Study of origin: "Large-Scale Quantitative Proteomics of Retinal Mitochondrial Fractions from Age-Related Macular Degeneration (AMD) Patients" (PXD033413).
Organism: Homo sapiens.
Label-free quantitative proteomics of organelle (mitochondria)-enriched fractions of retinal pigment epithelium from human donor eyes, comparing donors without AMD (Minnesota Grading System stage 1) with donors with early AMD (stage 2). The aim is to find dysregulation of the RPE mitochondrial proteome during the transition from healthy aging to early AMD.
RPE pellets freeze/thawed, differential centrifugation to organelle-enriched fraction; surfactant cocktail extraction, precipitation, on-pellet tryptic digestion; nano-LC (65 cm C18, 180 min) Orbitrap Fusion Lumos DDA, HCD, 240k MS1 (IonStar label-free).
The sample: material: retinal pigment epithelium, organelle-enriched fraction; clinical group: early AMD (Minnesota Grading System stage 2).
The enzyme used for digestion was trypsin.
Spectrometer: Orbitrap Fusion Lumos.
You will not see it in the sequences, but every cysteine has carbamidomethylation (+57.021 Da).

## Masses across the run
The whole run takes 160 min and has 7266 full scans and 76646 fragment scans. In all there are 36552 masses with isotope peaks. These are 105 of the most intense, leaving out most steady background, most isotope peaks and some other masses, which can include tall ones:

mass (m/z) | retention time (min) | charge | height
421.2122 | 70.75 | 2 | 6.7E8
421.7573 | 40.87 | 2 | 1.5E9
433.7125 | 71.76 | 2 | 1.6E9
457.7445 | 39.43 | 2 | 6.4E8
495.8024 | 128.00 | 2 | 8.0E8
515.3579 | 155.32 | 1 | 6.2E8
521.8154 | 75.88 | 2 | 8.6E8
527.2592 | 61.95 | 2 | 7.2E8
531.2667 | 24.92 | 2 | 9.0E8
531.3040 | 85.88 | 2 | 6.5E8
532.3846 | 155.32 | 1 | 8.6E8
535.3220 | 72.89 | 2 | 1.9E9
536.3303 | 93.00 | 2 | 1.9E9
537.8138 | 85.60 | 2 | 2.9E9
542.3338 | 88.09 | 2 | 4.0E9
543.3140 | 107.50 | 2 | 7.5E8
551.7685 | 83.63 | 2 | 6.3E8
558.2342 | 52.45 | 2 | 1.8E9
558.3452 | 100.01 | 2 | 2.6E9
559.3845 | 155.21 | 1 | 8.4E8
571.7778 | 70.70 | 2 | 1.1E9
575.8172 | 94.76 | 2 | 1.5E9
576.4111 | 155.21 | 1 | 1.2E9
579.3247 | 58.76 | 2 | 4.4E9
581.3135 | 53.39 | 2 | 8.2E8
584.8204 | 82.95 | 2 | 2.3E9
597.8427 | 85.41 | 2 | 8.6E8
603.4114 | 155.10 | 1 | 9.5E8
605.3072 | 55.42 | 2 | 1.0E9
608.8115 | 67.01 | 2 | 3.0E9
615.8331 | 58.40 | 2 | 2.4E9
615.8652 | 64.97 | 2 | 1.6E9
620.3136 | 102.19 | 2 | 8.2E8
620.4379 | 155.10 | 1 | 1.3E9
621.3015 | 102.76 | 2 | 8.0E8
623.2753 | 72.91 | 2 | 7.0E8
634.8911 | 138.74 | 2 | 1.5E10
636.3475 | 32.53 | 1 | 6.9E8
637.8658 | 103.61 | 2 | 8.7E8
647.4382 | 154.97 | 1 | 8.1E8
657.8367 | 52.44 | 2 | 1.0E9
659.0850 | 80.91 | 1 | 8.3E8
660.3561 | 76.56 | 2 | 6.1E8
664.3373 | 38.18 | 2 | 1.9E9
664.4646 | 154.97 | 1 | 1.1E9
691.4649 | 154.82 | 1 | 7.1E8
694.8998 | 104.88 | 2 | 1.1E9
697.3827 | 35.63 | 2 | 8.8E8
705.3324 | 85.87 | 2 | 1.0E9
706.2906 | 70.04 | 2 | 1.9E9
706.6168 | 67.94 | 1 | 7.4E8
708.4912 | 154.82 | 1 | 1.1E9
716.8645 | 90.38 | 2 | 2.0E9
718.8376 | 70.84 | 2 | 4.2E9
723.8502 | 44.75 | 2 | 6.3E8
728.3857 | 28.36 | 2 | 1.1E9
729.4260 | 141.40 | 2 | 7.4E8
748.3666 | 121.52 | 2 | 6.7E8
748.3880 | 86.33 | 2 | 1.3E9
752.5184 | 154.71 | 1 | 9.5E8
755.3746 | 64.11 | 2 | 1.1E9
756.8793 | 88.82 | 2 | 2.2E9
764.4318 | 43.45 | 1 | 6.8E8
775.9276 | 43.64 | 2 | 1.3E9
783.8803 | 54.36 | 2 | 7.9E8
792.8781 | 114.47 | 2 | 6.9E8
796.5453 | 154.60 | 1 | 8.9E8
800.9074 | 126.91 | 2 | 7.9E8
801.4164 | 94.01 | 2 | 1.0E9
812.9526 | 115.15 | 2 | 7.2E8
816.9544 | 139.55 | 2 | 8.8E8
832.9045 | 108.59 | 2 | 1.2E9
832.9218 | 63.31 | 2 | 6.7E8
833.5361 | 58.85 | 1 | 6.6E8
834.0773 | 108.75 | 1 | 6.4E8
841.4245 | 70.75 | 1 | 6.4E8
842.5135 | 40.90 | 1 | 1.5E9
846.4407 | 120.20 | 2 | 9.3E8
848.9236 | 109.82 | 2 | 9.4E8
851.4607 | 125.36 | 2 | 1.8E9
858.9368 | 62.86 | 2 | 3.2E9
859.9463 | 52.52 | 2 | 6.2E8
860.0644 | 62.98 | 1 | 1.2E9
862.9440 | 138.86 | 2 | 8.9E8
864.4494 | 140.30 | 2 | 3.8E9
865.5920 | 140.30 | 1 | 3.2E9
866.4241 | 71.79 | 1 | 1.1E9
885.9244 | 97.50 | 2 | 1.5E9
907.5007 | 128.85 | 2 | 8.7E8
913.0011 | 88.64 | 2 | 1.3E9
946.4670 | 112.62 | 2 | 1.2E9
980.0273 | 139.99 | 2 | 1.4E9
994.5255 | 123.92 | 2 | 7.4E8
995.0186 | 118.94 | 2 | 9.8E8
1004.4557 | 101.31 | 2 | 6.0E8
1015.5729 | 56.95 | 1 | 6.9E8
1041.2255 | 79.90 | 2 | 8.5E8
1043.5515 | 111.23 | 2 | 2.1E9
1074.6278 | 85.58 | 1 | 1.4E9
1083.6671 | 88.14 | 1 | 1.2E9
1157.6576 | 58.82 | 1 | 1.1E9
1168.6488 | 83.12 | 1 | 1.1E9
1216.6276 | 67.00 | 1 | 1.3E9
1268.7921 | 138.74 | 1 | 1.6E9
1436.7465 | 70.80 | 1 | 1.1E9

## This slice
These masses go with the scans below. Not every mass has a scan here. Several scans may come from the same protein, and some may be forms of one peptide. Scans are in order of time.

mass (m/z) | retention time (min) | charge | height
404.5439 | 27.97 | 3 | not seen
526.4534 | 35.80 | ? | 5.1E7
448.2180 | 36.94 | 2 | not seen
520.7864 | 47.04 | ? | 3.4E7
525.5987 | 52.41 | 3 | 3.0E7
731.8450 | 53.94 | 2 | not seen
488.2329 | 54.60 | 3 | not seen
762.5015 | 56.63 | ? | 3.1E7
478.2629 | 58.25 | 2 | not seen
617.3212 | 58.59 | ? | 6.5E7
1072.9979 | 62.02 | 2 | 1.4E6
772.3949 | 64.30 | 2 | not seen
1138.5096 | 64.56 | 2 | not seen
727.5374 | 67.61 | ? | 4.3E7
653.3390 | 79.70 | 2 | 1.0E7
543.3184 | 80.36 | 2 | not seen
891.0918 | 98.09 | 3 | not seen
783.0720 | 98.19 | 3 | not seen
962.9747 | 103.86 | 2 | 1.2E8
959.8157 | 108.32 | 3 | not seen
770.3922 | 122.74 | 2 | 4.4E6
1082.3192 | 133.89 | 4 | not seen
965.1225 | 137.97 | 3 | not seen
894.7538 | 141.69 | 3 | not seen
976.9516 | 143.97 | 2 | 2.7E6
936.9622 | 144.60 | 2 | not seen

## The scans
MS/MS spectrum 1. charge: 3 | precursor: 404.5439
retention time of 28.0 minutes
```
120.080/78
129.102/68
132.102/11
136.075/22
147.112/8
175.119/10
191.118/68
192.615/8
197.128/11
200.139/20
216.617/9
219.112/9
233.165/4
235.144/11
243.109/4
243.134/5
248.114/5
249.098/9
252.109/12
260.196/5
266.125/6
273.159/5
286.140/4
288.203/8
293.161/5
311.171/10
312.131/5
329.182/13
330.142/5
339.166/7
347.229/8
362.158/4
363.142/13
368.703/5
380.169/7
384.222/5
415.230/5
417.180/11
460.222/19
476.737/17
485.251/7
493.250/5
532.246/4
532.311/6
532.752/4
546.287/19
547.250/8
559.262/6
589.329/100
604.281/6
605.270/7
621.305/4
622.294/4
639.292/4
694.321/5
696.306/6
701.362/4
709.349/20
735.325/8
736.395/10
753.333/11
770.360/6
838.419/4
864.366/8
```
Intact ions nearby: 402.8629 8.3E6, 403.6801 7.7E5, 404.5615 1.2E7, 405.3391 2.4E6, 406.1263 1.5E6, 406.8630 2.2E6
Fragment matches: y1 +L at 132.102 | b2 +AK at 200.139 | b3 +E at 329.182 | b4 +M at 460.222 | b6 +LQ at 701.362 | b7 +H at 838.419 | b8++ +N at 476.737 | y2-NH3 at 243.134 | y4-H2O at 493.250 | y5-NH3 at 622.294 | b3-H2O at 311.171
Putative peptide: AKEMLQHNQL
Probability correct: 90%

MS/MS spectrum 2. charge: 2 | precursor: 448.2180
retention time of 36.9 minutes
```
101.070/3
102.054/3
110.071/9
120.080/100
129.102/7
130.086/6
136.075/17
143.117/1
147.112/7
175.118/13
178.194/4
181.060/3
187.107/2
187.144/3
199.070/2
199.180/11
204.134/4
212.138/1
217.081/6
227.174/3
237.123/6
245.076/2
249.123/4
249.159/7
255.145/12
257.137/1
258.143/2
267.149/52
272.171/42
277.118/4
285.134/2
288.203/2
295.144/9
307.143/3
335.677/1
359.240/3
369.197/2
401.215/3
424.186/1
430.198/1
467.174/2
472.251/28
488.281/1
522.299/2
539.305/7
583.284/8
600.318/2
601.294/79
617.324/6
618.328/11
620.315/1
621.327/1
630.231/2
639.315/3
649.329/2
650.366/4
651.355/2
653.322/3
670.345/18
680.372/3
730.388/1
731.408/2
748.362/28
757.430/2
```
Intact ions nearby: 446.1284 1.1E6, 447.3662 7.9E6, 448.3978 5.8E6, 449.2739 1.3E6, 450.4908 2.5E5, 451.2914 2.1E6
Fragment matches: y1 +R at 175.118 | y2 +P at 272.171 | y3 +E at 401.215 | y4 +A at 472.251 | y5 +E at 601.294 | y6 +F at 748.362 | b2 +FF at 295.144 | b3 +E at 424.186 | y2-NH3 at 255.145 | y5-H2O at 583.284 | a2 at 267.149 | FE-CO internal at 249.123 | FE internal at 277.118 | immonium E at 102.054 | immonium F at 120.080
Putative peptide: FFEAEPR
Probability correct: 99%

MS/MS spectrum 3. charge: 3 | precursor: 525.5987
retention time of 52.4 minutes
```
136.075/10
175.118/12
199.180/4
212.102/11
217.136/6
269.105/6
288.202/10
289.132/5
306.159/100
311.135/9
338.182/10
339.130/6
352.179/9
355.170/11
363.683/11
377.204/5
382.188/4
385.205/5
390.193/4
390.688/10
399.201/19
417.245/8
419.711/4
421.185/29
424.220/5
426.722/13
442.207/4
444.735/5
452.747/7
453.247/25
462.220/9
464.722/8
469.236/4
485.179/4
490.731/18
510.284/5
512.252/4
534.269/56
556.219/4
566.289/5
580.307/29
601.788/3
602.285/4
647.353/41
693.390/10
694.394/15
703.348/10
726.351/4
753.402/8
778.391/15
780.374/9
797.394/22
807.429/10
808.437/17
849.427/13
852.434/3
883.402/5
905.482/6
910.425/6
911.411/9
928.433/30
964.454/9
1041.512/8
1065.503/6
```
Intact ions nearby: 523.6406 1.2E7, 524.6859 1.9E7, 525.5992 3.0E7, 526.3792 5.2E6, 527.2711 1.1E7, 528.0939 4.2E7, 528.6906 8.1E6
Fragment matches: y1 +R at 175.118 | y2 +M at 306.159 | y3 +D at 421.185 | y4 +I at 534.269 | y5 +I at 647.353 | y6 +M at 778.391 | y7 +A at 849.427 | y8 +D at 964.454 | y9 +T at 1065.503 | y10++ +H at 601.788 | b4 at 510.284 | b6 +TD at 726.351 | b6++ at 363.683 | b7 +A at 797.394 | b7++ at 399.201 | b8 +M at 928.433 | b8++ at 464.722 | b9 +I at 1041.512 | y2-NH3 at 289.132 | b6-NH3++ at 355.170 | b7-NH3 at 780.374 | b7-H2O++ at 390.193 | b7-NH3++ at 390.688 | b8-H2O at 910.425 | b8-NH3 at 911.411 | b9-H2O++ at 512.252 | MH internal at 269.105 | IMH internal at 382.188 | MHTD internal at 485.179 | y10++ isotope at 602.285
Putative peptide: KIMHTDAMIIDMR
Probability correct: 99%
Likely also present: SGPNIYELR/2 at m/z 524.77, with y2 at 288.202 | y3 at 417.245 | b5 at 469.236 | y4 at 580.307 | y5 at 693.390 | y6 at 807.429

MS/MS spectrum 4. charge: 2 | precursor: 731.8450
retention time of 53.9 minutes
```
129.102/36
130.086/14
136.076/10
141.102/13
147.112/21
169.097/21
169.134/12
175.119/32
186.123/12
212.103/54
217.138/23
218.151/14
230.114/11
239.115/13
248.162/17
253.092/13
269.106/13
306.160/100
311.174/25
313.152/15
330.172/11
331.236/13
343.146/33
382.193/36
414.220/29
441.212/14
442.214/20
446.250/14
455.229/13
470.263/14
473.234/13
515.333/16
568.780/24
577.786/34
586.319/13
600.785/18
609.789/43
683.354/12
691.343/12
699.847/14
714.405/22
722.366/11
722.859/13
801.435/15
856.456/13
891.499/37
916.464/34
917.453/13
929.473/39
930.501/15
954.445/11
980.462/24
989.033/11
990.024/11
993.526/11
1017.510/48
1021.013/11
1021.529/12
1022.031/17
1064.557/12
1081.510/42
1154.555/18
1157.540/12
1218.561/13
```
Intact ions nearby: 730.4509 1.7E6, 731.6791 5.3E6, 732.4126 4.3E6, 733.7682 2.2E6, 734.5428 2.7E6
Fragment matches: y1 +R at 175.119 | y2 +M at 306.160 | y8 at 980.462 | y9 +T at 1081.510 | y10 +H at 1218.561 | y10++ at 609.789 | b3 +IMH at 382.193 | b10 at 1157.540 | y7-CH4SO at 801.435 | y8-CH4SO at 916.464 | y9-CH4SO at 1017.510 | y10-CH4SO++ at 577.786 | y10-H2O++ at 600.785 | a2 at 217.138 | p-CH4SO++ at 699.847 | p-H2O++ at 722.859
Putative peptide: IMHTDAM(ox)IIDMR
Probability correct: 90%

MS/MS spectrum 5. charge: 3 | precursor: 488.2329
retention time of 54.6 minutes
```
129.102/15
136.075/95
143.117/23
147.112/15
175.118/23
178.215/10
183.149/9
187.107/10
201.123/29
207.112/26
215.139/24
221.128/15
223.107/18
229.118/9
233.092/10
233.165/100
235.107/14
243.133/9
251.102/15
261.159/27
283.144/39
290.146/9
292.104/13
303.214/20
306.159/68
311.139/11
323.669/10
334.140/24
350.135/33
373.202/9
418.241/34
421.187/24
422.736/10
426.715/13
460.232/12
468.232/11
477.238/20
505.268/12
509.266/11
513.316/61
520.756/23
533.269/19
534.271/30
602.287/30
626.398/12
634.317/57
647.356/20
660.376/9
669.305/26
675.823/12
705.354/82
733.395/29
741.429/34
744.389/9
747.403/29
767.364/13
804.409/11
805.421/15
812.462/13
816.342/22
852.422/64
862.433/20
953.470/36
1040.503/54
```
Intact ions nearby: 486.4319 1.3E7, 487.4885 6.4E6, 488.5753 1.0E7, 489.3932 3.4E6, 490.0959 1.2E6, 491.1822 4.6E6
Relative to scan 3, the neutral mass is about 112.10 Da lighter. Shared peaks include that scan's y1, y2, y3, y4 and y5. Shifted by that mass: scan 3's b8 to 816.342 (b7 here).
Fragment matches: y1 +R at 175.118 | y2 +M at 306.159 | y3 +D at 421.187 | y4 +I at 534.271 | y5 +I at 647.356 | b6 at 669.305 | b7 +M(ox) at 816.342
Putative peptide: IMHTDAM(ox)IIDMR
Probability correct: 90%

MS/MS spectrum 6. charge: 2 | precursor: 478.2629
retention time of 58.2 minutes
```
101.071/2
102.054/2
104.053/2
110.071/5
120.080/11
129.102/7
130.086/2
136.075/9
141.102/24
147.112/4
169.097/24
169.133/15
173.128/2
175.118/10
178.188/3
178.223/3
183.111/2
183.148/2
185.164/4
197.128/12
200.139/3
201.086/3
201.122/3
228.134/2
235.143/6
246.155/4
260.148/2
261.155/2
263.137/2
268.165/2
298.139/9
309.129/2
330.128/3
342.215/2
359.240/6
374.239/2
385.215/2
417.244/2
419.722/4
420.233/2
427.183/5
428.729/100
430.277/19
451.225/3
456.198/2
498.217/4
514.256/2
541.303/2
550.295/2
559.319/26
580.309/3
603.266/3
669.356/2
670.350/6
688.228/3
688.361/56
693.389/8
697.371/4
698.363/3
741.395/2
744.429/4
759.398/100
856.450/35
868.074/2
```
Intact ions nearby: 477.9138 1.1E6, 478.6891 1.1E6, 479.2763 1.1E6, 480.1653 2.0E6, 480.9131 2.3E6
Fragment matches: y1 +R at 175.118 | y2 +A at 246.155 | y3 +L at 359.240 | y4 +A at 430.277 | y5 +E at 559.319 | y6 +E at 688.361 | y7 +A at 759.398 | y8 +P at 856.450 | y8++ at 428.729 | b2 +VP at 197.128 | b3 +A at 268.165 | y3-NH3 at 342.215 | y5-H2O at 541.303 | y6-H2O at 670.350 | y8-H2O++ at 419.722 | a2 at 169.133 | PA-CO internal at 141.102 | PA internal at 169.097 | AE internal at 201.086 | PAE internal at 298.139 | AEE internal at 330.128 | PAEE internal at 427.183 | PAEEA internal at 498.217 | immonium E at 102.054
Putative peptide: VPAEEALAR
Probability correct: 99%

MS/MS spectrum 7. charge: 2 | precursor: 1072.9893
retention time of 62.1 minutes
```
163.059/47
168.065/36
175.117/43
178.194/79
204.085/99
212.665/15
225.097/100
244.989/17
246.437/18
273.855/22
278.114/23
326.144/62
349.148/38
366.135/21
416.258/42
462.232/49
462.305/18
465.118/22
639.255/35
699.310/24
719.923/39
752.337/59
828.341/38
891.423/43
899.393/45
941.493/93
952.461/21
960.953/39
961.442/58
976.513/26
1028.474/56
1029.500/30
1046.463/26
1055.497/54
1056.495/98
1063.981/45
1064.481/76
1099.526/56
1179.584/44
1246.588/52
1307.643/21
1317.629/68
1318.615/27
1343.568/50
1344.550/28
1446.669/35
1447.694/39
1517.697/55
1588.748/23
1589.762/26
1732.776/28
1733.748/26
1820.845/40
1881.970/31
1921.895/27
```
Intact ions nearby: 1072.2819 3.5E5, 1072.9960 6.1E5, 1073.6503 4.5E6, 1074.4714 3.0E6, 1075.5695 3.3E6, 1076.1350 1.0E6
Fragment matches: y1 +R at 175.117 | y3 +LQ at 416.258 | y7 at 891.423 | y8 +H at 1028.474 | y9 +A at 1099.526 | y10 +F at 1246.588 | y11 +A at 1317.629 | y12 +E at 1446.669 | y13 +A at 1517.697 | y14 +A at 1588.748 | y16 +GS at 1732.776 | y18++ +TS at 960.953 | b2 +SH at 225.097 | b3 +T at 326.144 | b8 at 699.310 | b9 +E at 828.341 | b10 +A at 899.393 | b11 +F at 1046.463 | p-H2O++ at 1063.981 | p-NH3++ at 1064.481 | y14 isotope at 1589.762
Putative peptide: SHTSGSAAEAFAHTMQDLQR
Probability correct: 99%

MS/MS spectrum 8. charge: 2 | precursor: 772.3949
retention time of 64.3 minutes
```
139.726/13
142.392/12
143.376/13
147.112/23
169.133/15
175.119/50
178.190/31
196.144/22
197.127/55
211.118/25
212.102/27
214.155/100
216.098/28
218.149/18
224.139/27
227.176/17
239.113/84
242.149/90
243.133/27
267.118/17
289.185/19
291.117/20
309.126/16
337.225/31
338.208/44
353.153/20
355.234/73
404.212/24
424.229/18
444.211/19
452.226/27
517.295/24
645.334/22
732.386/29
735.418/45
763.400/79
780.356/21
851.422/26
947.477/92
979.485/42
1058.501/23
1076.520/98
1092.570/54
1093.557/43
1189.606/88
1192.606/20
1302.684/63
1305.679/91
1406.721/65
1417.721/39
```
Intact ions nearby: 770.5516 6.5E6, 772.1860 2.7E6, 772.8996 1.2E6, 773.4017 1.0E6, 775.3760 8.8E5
Fragment matches: y1 +R at 175.119 | y6 at 735.418 | y8 +ED at 979.485 | y9 +L at 1092.570 | y11 +NV at 1305.679 | y12 +T at 1406.721 | b2 +HT at 239.113 | b3 +N at 353.153 | b4 +V at 452.226 | a2 at 211.118 | a4 at 424.229 | p-H2O++ at 763.400
Putative peptide: HTNVLEDNIGYLR
Probability correct: 99%

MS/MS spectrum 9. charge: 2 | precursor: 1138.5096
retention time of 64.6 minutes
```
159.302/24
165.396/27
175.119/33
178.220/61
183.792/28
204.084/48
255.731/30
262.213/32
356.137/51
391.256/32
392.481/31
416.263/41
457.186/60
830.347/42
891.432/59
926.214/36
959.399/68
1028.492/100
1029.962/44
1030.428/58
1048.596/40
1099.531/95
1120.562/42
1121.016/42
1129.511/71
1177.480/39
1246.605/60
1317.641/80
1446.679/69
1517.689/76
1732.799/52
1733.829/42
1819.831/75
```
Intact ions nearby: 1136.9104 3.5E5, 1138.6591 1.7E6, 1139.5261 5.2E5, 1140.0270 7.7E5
Relative to scan 7, this peptide measures about 131.04 Da heavier. The peaks in common include that scan's y7, y8, y9, y10, y11, y12, y13 and y16. Shifted by that mass: scan 7's b2 to 356.137 (b3 here), b3 to 457.186 (b4 here), b8 to 830.347 (b9 here), b9 to 959.399 (b10 here), b10 to 1030.428 (b11 here).
Fragment matches: y1 +R at 175.119 | y3 +LQ at 416.263 | y7 at 891.432 | y8 +H at 1028.492 | y9 +A at 1099.531 | y10 +F at 1246.605 | y11 +A at 1317.641 | y12 +E at 1446.679 | y13 +A at 1517.689 | y16 +GSA at 1732.799 | y17 +S at 1819.831 | b3 +MSH at 356.137 | b4 +T at 457.186 | b9 at 830.347 | b10 +E at 959.399 | b11 +A at 1030.428 | b12 +F at 1177.480 | p-H2O++ at 1129.511
Putative peptide: MSHTSGSAAEAFAHTMQDLQR
Probability correct: 99%

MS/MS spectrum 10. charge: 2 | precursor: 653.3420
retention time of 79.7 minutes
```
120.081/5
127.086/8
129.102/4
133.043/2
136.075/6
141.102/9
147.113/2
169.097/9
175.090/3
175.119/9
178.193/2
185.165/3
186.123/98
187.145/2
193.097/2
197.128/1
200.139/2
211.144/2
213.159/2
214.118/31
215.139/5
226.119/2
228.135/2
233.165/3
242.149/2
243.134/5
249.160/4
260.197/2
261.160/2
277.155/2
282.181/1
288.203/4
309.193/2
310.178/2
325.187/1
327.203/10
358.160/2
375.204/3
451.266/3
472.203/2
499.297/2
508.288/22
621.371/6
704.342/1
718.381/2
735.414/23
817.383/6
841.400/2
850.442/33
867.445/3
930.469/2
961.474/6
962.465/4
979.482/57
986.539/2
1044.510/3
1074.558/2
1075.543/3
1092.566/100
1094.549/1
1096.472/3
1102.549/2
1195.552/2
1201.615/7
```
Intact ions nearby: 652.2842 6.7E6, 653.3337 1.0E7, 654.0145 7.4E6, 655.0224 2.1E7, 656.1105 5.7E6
Relative to scan 8, this peptide measures about 238.11 Da lighter. The peaks in common include that scan's y1, y6, y8 and y9. Moved by the same mass: that scan's b4 to 214.118 (b2 here).
Fragment matches: y1 +R at 175.119 | y2 +L at 288.203 | y3 +Y at 451.266 | y4 +G at 508.288 | y5 +I at 621.371 | y6 +N at 735.414 | y7 +D at 850.442 | y8 +E at 979.482 | y9 +L at 1092.566 | b2 +NV at 214.118 | b3 +L at 327.203 | y6-NH3 at 718.381 | y8-H2O at 961.474 | y8-NH3 at 962.465 | y9-H2O at 1074.558 | y9-NH3 at 1075.543 | b3-H2O at 309.193 | b3-NH3 at 310.178 | a2 at 186.123 | VL-CO internal at 185.165 | NI-CO internal at 200.139 | VL internal at 213.159 | LE-CO internal at 215.139 | NI internal at 228.135 | LE internal at 243.134 | YL-CO internal at 249.160 | YL internal at 277.155 | LED internal at 358.160 | LEDN internal at 472.203 | immonium Y at 136.075
Putative peptide: NVLEDNIGYLR
Probability correct: 99%

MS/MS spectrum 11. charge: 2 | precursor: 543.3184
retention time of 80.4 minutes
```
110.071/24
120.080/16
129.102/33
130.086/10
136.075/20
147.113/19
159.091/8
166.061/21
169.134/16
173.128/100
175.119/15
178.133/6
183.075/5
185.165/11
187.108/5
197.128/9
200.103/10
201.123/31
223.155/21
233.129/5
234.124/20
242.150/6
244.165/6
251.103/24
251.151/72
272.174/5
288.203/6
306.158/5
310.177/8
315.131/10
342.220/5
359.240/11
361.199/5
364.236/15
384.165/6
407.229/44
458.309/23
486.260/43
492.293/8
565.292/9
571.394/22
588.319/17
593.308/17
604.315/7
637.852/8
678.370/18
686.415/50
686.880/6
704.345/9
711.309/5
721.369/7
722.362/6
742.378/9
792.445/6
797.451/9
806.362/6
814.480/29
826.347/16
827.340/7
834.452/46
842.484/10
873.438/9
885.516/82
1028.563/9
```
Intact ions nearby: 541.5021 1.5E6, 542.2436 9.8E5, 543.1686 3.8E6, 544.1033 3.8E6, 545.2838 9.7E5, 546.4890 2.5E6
Fragment matches: y1 +R at 175.119 | y2 +L at 288.203 | y3 +A at 359.240 | y4 +V at 458.309 | y5 +I at 571.394 | y6 +D at 686.415 | y7 +Q at 814.480 | y8 +A at 885.516 | b2 +SI at 201.123 | y7-NH3 at 797.451 | a2 at 173.128 | a3 at 244.165 | AQD internal at 315.131
Putative peptide: SIAQDIVALR
Probability correct: 99%

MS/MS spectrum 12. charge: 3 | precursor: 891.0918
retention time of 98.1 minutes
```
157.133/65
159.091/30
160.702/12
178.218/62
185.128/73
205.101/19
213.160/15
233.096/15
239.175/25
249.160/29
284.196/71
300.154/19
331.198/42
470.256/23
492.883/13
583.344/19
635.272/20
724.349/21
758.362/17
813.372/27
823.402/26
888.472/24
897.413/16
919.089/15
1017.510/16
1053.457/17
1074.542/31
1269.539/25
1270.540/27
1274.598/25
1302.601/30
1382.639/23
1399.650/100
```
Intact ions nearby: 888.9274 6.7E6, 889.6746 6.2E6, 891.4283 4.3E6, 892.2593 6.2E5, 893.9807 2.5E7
Fragment matches: y7 at 813.372 | y11 at 1302.601 | y12 +P at 1399.650 | b2 +AL at 185.128 | b3 +V at 284.196 | b6 +IGE at 583.344 | a2 at 157.133 | LV internal at 213.160 | IGE internal at 300.154
Putative peptide: ALVIGEVTSGGCQPPQTYHVDDTNL
Probability correct: 90%

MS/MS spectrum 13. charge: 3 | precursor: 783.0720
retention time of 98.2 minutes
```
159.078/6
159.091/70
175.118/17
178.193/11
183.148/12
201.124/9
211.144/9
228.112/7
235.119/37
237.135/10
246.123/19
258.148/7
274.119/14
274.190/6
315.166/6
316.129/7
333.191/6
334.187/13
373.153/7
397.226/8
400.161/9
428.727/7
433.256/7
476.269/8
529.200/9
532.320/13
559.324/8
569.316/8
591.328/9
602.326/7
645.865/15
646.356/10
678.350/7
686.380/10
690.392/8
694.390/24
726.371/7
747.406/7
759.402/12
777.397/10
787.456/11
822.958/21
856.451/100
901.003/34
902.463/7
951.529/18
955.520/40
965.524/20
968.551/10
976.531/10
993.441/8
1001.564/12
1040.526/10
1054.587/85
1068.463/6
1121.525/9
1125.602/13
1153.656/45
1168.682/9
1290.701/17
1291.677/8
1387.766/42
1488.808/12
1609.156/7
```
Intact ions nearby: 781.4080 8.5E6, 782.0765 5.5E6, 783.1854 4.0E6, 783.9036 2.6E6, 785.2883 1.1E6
Against scan 6, the neutral mass is about 1391.68 Da heavier. The peaks in common include that scan's y1, y5, y7, y8 and y8++.
Fragment matches: y1 +R at 175.118 | y5 at 559.324 | y7 +AE at 759.402 | y8 +P at 856.451 | y8++ at 428.727 | y9 +V at 955.520 | y10 +V at 1054.587 | y11 +V at 1153.656 | y12 +H at 1290.701 | y12++ at 645.865 | y13 +P at 1387.766 | y13++ at 694.390 | y14 +T at 1488.808 | y16++ +GV at 822.958 | y18++ +GV at 901.003 | y19++ +E at 965.524 | b4-H2O at 400.161 | b5-H2O at 529.200 | p-NH3+++ at 777.397 | VT internal at 201.124 | PH internal at 235.119 | HV internal at 237.135 | SW-CO internal at 246.123 | SW internal at 274.119 | WE internal at 316.129 | PHV internal at 334.187 | WEG internal at 373.153 | PHVV internal at 433.256 | PHVVV internal at 532.320 | immonium W at 159.091
Putative peptide: GSSWEGVGVTPHVVVPAEEALAR
Probability correct: 99%

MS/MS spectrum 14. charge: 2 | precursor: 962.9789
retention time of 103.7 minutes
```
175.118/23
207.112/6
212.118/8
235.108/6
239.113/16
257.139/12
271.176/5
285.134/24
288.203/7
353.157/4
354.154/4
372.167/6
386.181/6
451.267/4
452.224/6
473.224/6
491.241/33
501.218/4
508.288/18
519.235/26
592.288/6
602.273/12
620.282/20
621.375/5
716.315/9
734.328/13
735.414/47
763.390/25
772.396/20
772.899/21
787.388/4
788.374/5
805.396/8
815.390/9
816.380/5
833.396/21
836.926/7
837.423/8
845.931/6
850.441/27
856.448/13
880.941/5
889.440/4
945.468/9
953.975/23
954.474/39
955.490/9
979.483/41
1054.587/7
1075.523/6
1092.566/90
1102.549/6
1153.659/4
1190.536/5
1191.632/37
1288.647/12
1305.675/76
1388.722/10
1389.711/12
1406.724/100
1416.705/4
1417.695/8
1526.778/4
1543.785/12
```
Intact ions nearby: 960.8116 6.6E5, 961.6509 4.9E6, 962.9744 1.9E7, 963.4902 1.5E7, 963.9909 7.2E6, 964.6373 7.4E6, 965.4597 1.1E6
Compared with scan 8, this peptide measures about 381.17 Da heavier. Recurring here: scan 8's y1, y6, y8, y9, y11 and y12. Moved by the same mass: that scan's b2 to 620.282 (b5 here), b3 to 734.328 (b6 here), b4 to 833.396 (b7 here).
Fragment matches: y1 +R at 175.118 | y2 +L at 288.203 | y3 +Y at 451.267 | y4 +G at 508.288 | y5 +I at 621.375 | y6 +N at 735.414 | y7 +D at 850.441 | y8 +E at 979.483 | y9 +L at 1092.566 | y10 +V at 1191.632 | y11 +N at 1305.675 | y12 +T at 1406.724 | y13 +H at 1543.785 | y13++ at 772.396 | y14++ +F at 845.931 | y15++ +S at 889.440 | b2 +FS at 235.108 | b4 +FH at 519.235 | b5 +T at 620.282 | b6 +N at 734.328 | b7 +V at 833.396 | b9 +LE at 1075.523 | b10 +D at 1190.536 | y2-NH3 at 271.176 | y11-NH3 at 1288.647 | y12-H2O at 1388.722 | y12-NH3 at 1389.711 | y13-H2O++ at 763.390 | y14-H2O++ at 836.926 | y14-NH3++ at 837.423 | y15-NH3++ at 880.941 | b4-H2O at 501.218 | b5-H2O at 602.273 | b6-H2O at 716.315 | b7-H2O at 815.390 | a2 at 207.112 | a4 at 491.241 | a5 at 592.288 | a7 at 805.396 | p-H2O++ at 953.975 | p-NH3++ at 954.474 | HT internal at 239.113 | FH-CO internal at 257.139 | FH internal at 285.134 | HTN internal at 353.157 | SFH-H2O internal at 354.154 | SFH internal at 372.167 | FHT internal at 386.181 | HTNV internal at 452.224 | y13++ isotope at 772.899
Putative peptide: FSFHTNVLEDNIGYLR
Probability correct: 99%

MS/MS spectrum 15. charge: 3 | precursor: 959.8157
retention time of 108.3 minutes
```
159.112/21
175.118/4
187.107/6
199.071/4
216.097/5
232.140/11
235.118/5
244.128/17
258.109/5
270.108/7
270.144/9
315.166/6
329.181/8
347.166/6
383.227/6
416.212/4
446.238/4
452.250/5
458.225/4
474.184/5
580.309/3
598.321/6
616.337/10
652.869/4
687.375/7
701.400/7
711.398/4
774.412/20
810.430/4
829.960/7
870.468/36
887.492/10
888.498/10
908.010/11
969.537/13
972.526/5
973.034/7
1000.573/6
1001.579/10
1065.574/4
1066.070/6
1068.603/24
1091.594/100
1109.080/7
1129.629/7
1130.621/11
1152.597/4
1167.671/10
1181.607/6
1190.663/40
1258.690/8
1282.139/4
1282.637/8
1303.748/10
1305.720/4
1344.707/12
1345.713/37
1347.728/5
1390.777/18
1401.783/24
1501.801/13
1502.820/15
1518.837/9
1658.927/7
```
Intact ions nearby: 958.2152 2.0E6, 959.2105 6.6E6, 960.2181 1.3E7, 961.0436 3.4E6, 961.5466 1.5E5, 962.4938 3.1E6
Fragment matches: y1 +R at 175.118 | y8 at 870.468 | y9 +V at 969.537 | y10 +V at 1068.603 | y11 +V at 1167.671 | y12++ +H at 652.869 | y13 +P at 1401.783 | y13++ at 701.400 | y14 +T at 1502.820 | y16 +GV at 1658.927 | y16++ at 829.960 | y18++ +GV at 908.010 | y19++ +E at 972.526 | y20++ +W at 1065.574 | y21++ +S at 1109.080 | y22++ +S at 1152.597 | y25++ +SDG at 1282.139 | b2 +SV at 187.107 | b3 +G at 244.128 | b4 +A at 315.166 | a2 at 159.112 | GAS internal at 216.097 | y19++ isotope at 973.034 | y20++ isotope at 1066.070 | y25++ isotope at 1282.637
Putative peptide: SVGASDGSSWEGVGVTPHVVVPAEE(me)ALAR
Probability correct: 40%
Not ruled out: SVGASDGSSWEGVGVTPHVVVPAE(me)EALAR - 40%
The fragments leave the site open.

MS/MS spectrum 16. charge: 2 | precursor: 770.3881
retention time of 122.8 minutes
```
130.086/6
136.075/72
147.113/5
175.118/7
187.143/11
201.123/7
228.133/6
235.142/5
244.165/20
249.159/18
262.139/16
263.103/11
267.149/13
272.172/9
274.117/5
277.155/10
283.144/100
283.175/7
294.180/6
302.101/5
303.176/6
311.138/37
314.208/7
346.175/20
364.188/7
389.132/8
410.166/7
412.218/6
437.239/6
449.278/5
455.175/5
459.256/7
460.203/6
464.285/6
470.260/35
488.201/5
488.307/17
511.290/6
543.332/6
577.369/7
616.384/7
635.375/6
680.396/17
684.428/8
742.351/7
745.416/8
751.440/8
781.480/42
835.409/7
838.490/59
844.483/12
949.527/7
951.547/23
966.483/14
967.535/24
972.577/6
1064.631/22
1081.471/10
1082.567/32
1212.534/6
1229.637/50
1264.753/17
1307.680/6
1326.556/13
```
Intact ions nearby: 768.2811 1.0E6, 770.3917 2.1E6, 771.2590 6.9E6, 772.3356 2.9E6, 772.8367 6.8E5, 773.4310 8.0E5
Fragment matches: y1 +K at 147.113 | y2 +D at 262.139 | y4 +LL at 488.307 | y6 +PV at 684.428 | y7 +P at 781.480 | y9 +EG at 967.535 | y10 +D at 1082.567 | y11 +F at 1229.637 | b2 +YF at 311.138 | y1-NH3 at 130.086 | y9-H2O at 949.527 | a2 at 283.144 | FD internal at 263.103 | PPV internal at 294.180 | PPVLLD internal at 635.375 | immonium Y at 136.075
Putative peptide: YFFDEGPPVLLDK
Probability correct: 99%

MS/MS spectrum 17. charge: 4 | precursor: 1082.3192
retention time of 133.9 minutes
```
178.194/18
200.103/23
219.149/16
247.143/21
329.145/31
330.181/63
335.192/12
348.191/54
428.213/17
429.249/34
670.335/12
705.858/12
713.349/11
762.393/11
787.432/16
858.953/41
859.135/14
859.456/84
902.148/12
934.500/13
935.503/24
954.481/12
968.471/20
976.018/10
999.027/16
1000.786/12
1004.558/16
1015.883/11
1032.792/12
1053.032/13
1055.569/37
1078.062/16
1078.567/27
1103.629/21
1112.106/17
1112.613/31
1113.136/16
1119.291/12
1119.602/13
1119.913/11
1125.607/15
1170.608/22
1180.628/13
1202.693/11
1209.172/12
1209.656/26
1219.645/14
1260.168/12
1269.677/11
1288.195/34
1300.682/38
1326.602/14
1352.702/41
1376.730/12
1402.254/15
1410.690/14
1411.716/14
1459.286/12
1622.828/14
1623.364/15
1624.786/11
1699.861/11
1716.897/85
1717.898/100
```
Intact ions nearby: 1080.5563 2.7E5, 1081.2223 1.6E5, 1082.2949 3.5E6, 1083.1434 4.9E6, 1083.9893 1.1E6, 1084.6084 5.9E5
Fragment matches: y17++ at 934.500 | y18++ +E at 999.027 | y19++ +L at 1055.569 | y20++ +L at 1112.106 | y21++ +H at 1180.628 | y21+++ at 787.432 | y22++ +G at 1209.172 | y24++ +GT at 1288.195 | y24+++ at 859.135 | y25++ +E at 1352.702 | y25+++ at 902.148 | y26++ +V at 1402.254 | y33+++ at 1170.608 | y34+++ +F at 1219.645 | b2 +AQ at 200.103 | b3 +E at 329.145 | b4 +V at 428.213 | b6 +LE at 670.335 | b8 +FH at 954.481 | b13 at 1410.690 | b13++ at 705.858 | b14++ +L at 762.393 | b15 +V at 1622.828 | p-NH3++++ at 1078.062 | y20++ isotope at 1112.613
Putative peptide: AQEVLEFHQSLGALVEGTGHLLEAHYARPEVVGQTSALLR
Probability correct: 90%

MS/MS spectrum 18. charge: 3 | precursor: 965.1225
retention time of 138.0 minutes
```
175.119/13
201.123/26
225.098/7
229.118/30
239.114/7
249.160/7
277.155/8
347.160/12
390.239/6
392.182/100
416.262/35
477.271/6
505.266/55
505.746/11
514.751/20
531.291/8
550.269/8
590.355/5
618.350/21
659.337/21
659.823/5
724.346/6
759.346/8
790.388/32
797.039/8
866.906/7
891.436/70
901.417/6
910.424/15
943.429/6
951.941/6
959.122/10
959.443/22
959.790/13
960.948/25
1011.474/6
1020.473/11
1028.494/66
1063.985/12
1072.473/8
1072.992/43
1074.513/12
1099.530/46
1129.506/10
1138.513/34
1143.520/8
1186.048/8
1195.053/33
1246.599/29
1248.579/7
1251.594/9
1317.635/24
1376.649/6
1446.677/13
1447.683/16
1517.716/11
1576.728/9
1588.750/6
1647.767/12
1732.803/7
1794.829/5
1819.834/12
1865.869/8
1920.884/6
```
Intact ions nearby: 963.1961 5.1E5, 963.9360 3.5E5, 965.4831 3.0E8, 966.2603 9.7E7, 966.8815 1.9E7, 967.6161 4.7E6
Against scan 9, this peptide measures about 617.34 Da heavier. Recurring here: that scan's y8, y9, y10, y11, y12, y13, y16 and y17. Shifted by that mass: scan 9's b9 to 1447.683 (b14 here), b10 to 1576.728 (b15 here), b11 to 1647.767 (b16 here), b12 to 1794.829 (b17 here).
Fragment matches: y1 +R at 175.119 | y3 +LQ at 416.262 | y4 +D at 531.291 | y6 +MQ at 790.388 | y7 +T at 891.436 | y8 +H at 1028.494 | y8++ at 514.751 | y9 +A at 1099.530 | y9++ at 550.269 | y10 +F at 1246.599 | y11 +A at 1317.635 | y12 +E at 1446.677 | y13 +A at 1517.716 | y14 +A at 1588.750 | y16 +GS at 1732.803 | y16++ at 866.906 | y17 +S at 1819.834 | y17++ at 910.424 | y18 +T at 1920.884 | y18++ at 960.948 | y20++ +SH at 1072.992 | y21++ +M at 1138.513 | y22++ +L at 1195.053 | y23++ +I at 1251.594 | b2 +DL at 229.118 | b3 +Y at 392.182 | b4 +I at 505.266 | b5 +L at 618.350 | b13 at 1376.649 | b14 +A at 1447.683 | b14++ at 724.346 | b15 +E at 1576.728 | b16 +A at 1647.767 | b17 +F at 1794.829 | b18 +A at 1865.869 | y8-NH3 at 1011.474 | y8-H2O++ at 505.746 | y17-H2O++ at 901.417 | y18-H2O++ at 951.941 | y19-H2O++ at 1020.473 | y20-H2O++ at 1063.985 | y21-H2O++ at 1129.506 | y22-H2O++ at 1186.048 | a2 at 201.123 | a4 at 477.271 | a5 at 590.355 | p-H2O+++ at 959.122 | p-NH3+++ at 959.443 | SH internal at 225.098 | HT internal at 239.114 | LY-CO internal at 249.160 | LY internal at 277.155 | LYI internal at 390.239
Putative peptide: DLYILMSHTSGSAAEAFAHTMQDLQR
Probability correct: 99%

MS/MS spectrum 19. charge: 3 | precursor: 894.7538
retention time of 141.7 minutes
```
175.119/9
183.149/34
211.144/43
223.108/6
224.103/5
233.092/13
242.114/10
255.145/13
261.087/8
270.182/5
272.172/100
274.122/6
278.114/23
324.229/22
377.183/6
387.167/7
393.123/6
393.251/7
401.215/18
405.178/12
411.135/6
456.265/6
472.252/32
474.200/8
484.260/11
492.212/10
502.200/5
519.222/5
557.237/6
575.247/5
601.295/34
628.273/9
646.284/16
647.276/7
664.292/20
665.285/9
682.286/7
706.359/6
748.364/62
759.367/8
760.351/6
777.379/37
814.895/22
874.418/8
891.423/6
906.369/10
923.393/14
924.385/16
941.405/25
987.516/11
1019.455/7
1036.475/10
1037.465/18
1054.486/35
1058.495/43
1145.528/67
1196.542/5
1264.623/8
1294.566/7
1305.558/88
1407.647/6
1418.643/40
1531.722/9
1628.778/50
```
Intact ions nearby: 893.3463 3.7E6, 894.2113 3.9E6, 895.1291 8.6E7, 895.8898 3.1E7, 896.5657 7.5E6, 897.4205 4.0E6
Relative to scan 2, this peptide measures about 1786.82 Da heavier. The peaks in common include scan 2's y1, y2, y3, y4, y5 and y6.
Fragment matches: y1 +R at 175.119 | y2 +P at 272.172 | y3 +E at 401.215 | y4 +A at 472.252 | y5 +E at 601.295 | y6 +F at 748.364 | y8 +YF at 1058.495 | y9 +S at 1145.528 | y10 +C at 1305.558 | y11 +L at 1418.643 | y12 +L at 1531.722 | y13 +P at 1628.778 | y13++ at 814.895 | b2 +YN at 278.114 | b5 +PGS at 519.222 | b6 +Y at 682.286 | b9 +STA at 941.405 | b10 +I at 1054.486 | b12 +PL at 1264.623 | y2-NH3 at 255.145 | b2-NH3 at 261.087 | b9-H2O at 923.393 | b10-H2O at 1036.475 | b10-NH3 at 1037.465 | IP-CO internal at 183.149 | IP internal at 211.144 | PGS-H2O internal at 224.103 | PGS internal at 242.114 | LC internal at 274.122 | IPL internal at 324.229 | CSY-H2O internal at 393.123 | PGSY internal at 405.178 | CSY internal at 411.135 | PLLC internal at 484.260 | PGSYS internal at 492.212
Putative peptide: YNPGSYSTAIPLLCSYFFEAEPR
Probability correct: 99%

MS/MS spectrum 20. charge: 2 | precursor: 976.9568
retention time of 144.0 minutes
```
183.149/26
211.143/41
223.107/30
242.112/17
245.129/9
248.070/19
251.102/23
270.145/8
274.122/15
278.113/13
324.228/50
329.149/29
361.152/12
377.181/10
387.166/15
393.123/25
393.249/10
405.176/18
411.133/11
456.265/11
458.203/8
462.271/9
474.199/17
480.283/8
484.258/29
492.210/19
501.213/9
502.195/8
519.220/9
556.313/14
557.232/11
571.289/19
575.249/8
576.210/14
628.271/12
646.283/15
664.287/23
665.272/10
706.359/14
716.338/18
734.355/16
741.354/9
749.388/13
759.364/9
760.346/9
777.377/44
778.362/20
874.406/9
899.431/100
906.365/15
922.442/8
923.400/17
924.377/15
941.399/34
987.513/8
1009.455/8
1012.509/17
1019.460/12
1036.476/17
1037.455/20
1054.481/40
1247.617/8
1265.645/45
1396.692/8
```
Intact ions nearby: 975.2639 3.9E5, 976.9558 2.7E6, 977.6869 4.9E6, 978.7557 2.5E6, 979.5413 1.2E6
Against scan 19, this peptide measures about 729.34 Da lighter. The peaks in common include that scan's b2, b5, b9 and b10. Shifted by that mass: that scan's y8 to 329.149 (y2 here), y10 to 576.210 (y4 here), y13 to 899.431 (y7 here).
Fragment matches: y2 +YF at 329.149 | y4 +CS at 576.210 | y7 +PLL at 899.431 | y8 +I at 1012.509 | b2 +YN at 278.113 | b5 +PGS at 519.220 | b9 at 941.399 | b10 +I at 1054.481 | b5-H2O at 501.213 | b5-NH3 at 502.195 | b9-NH3 at 924.377 | b10-H2O at 1036.476 | b10-NH3 at 1037.455 | PGS internal at 242.112 | IPL internal at 324.228 | LCS internal at 361.152 | CSY-H2O internal at 393.123 | PGSY internal at 405.176 | CSY internal at 411.133 | PLLC internal at 484.258 | PGSYS internal at 492.210 | PLLCS internal at 571.289 | PLLCSY internal at 734.355
Putative peptide: YNPGSYSTAIPLLCSYF
Probability correct: 90%

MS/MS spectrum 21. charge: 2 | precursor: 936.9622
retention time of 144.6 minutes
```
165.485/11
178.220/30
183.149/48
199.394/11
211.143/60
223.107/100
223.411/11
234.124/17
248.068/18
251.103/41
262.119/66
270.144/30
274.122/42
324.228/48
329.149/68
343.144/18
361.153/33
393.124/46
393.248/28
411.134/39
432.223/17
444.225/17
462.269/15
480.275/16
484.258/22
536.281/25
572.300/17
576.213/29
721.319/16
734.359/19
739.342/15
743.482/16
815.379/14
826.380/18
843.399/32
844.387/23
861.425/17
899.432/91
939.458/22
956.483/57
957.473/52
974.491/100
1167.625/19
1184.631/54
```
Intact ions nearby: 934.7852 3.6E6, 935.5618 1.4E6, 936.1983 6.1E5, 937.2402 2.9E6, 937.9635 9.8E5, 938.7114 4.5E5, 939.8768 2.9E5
Fragment matches: y2 +YF at 329.149 | y4 +CS at 576.213 | y7 +PIL at 899.432 | b2 +FN at 262.119 | b4 +IG at 432.223 | b10 at 974.491 | b12 +PI at 1184.631 | b9-H2O at 843.399 | b9-NH3 at 844.387 | b10-H2O at 956.483 | b10-NH3 at 957.473 | a2 at 234.124 | IP-CO internal at 183.149 | IP internal at 211.143 | SY-CO internal at 223.107 | CS internal at 248.068 | SY internal at 251.103 | LC internal at 274.122 | IPI internal at 324.228 | LCS-H2O internal at 343.144 | LCS internal at 361.153 | CSY-H2O internal at 393.124 | CSY internal at 411.134 | PILC internal at 484.258
Putative peptide: FNIGGPTSSIPILCSYF
Probability correct: 90%

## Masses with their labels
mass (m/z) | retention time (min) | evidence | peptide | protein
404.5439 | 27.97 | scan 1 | AKEMLQHNQL | RBP3
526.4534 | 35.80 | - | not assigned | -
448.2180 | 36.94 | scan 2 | FFEAEPR | RBP3
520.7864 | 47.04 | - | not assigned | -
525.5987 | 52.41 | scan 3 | KIMHTDAMIIDMR | RBP3
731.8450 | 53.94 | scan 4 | IMHTDAM(ox)IIDMR | RBP3
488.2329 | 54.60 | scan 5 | IMHTDAM(ox)IIDMR | RBP3
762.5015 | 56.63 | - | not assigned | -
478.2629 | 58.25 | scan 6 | VPAEEALAR | RBP3
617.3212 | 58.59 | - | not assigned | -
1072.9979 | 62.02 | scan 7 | SHTSGSAAEAFAHTMQDLQR | RBP3
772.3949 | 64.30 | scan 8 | HTNVLEDNIGYLR | RBP3
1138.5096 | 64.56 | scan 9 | MSHTSGSAAEAFAHTMQDLQR | RBP3
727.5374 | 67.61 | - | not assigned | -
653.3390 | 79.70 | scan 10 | NVLEDNIGYLR | RBP3
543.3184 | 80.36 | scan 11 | SIAQDIVALR | RBP3
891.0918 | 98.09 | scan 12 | ALVIGEVTSGGCQPPQTYHVDDTNL | RBP3
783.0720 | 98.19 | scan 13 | GSSWEGVGVTPHVVVPAEEALAR | RBP3
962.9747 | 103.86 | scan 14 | FSFHTNVLEDNIGYLR | RBP3
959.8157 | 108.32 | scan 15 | SVGASDGSSWEGVGVTPHVVVPAEE(me)ALAR (site uncertain) | RBP3
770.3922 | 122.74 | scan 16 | YFFDEGPPVLLDK | RBP3
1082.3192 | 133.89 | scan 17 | AQEVLEFHQSLGALVEGTGHLLEAHYARPEVVGQTSALLR | RBP3
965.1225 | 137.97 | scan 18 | DLYILMSHTSGSAAEAFAHTMQDLQR | RBP3
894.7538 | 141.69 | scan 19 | YNPGSYSTAIPLLCSYFFEAEPR | RBP3
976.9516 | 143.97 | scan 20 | YNPGSYSTAIPLLCSYF | RBP3
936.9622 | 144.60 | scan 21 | FNIGGPTSSIPILCSYF | RBP3

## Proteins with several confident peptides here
- Scans 1, 2, 3, 4, 5, 6, 7, 8, 9, 10, 11, 12, 13, 14, 15, 16, 17, 18, 19, 20 and 21: 20 peptides of Retinol-binding protein 3 (RBP3, P10745). These scans cover residues 626-665, 784-806, 839-864, 925-934, 1031-1046, 1070-1110, 1164-1188 and 1197-1235 of its 1247 residues.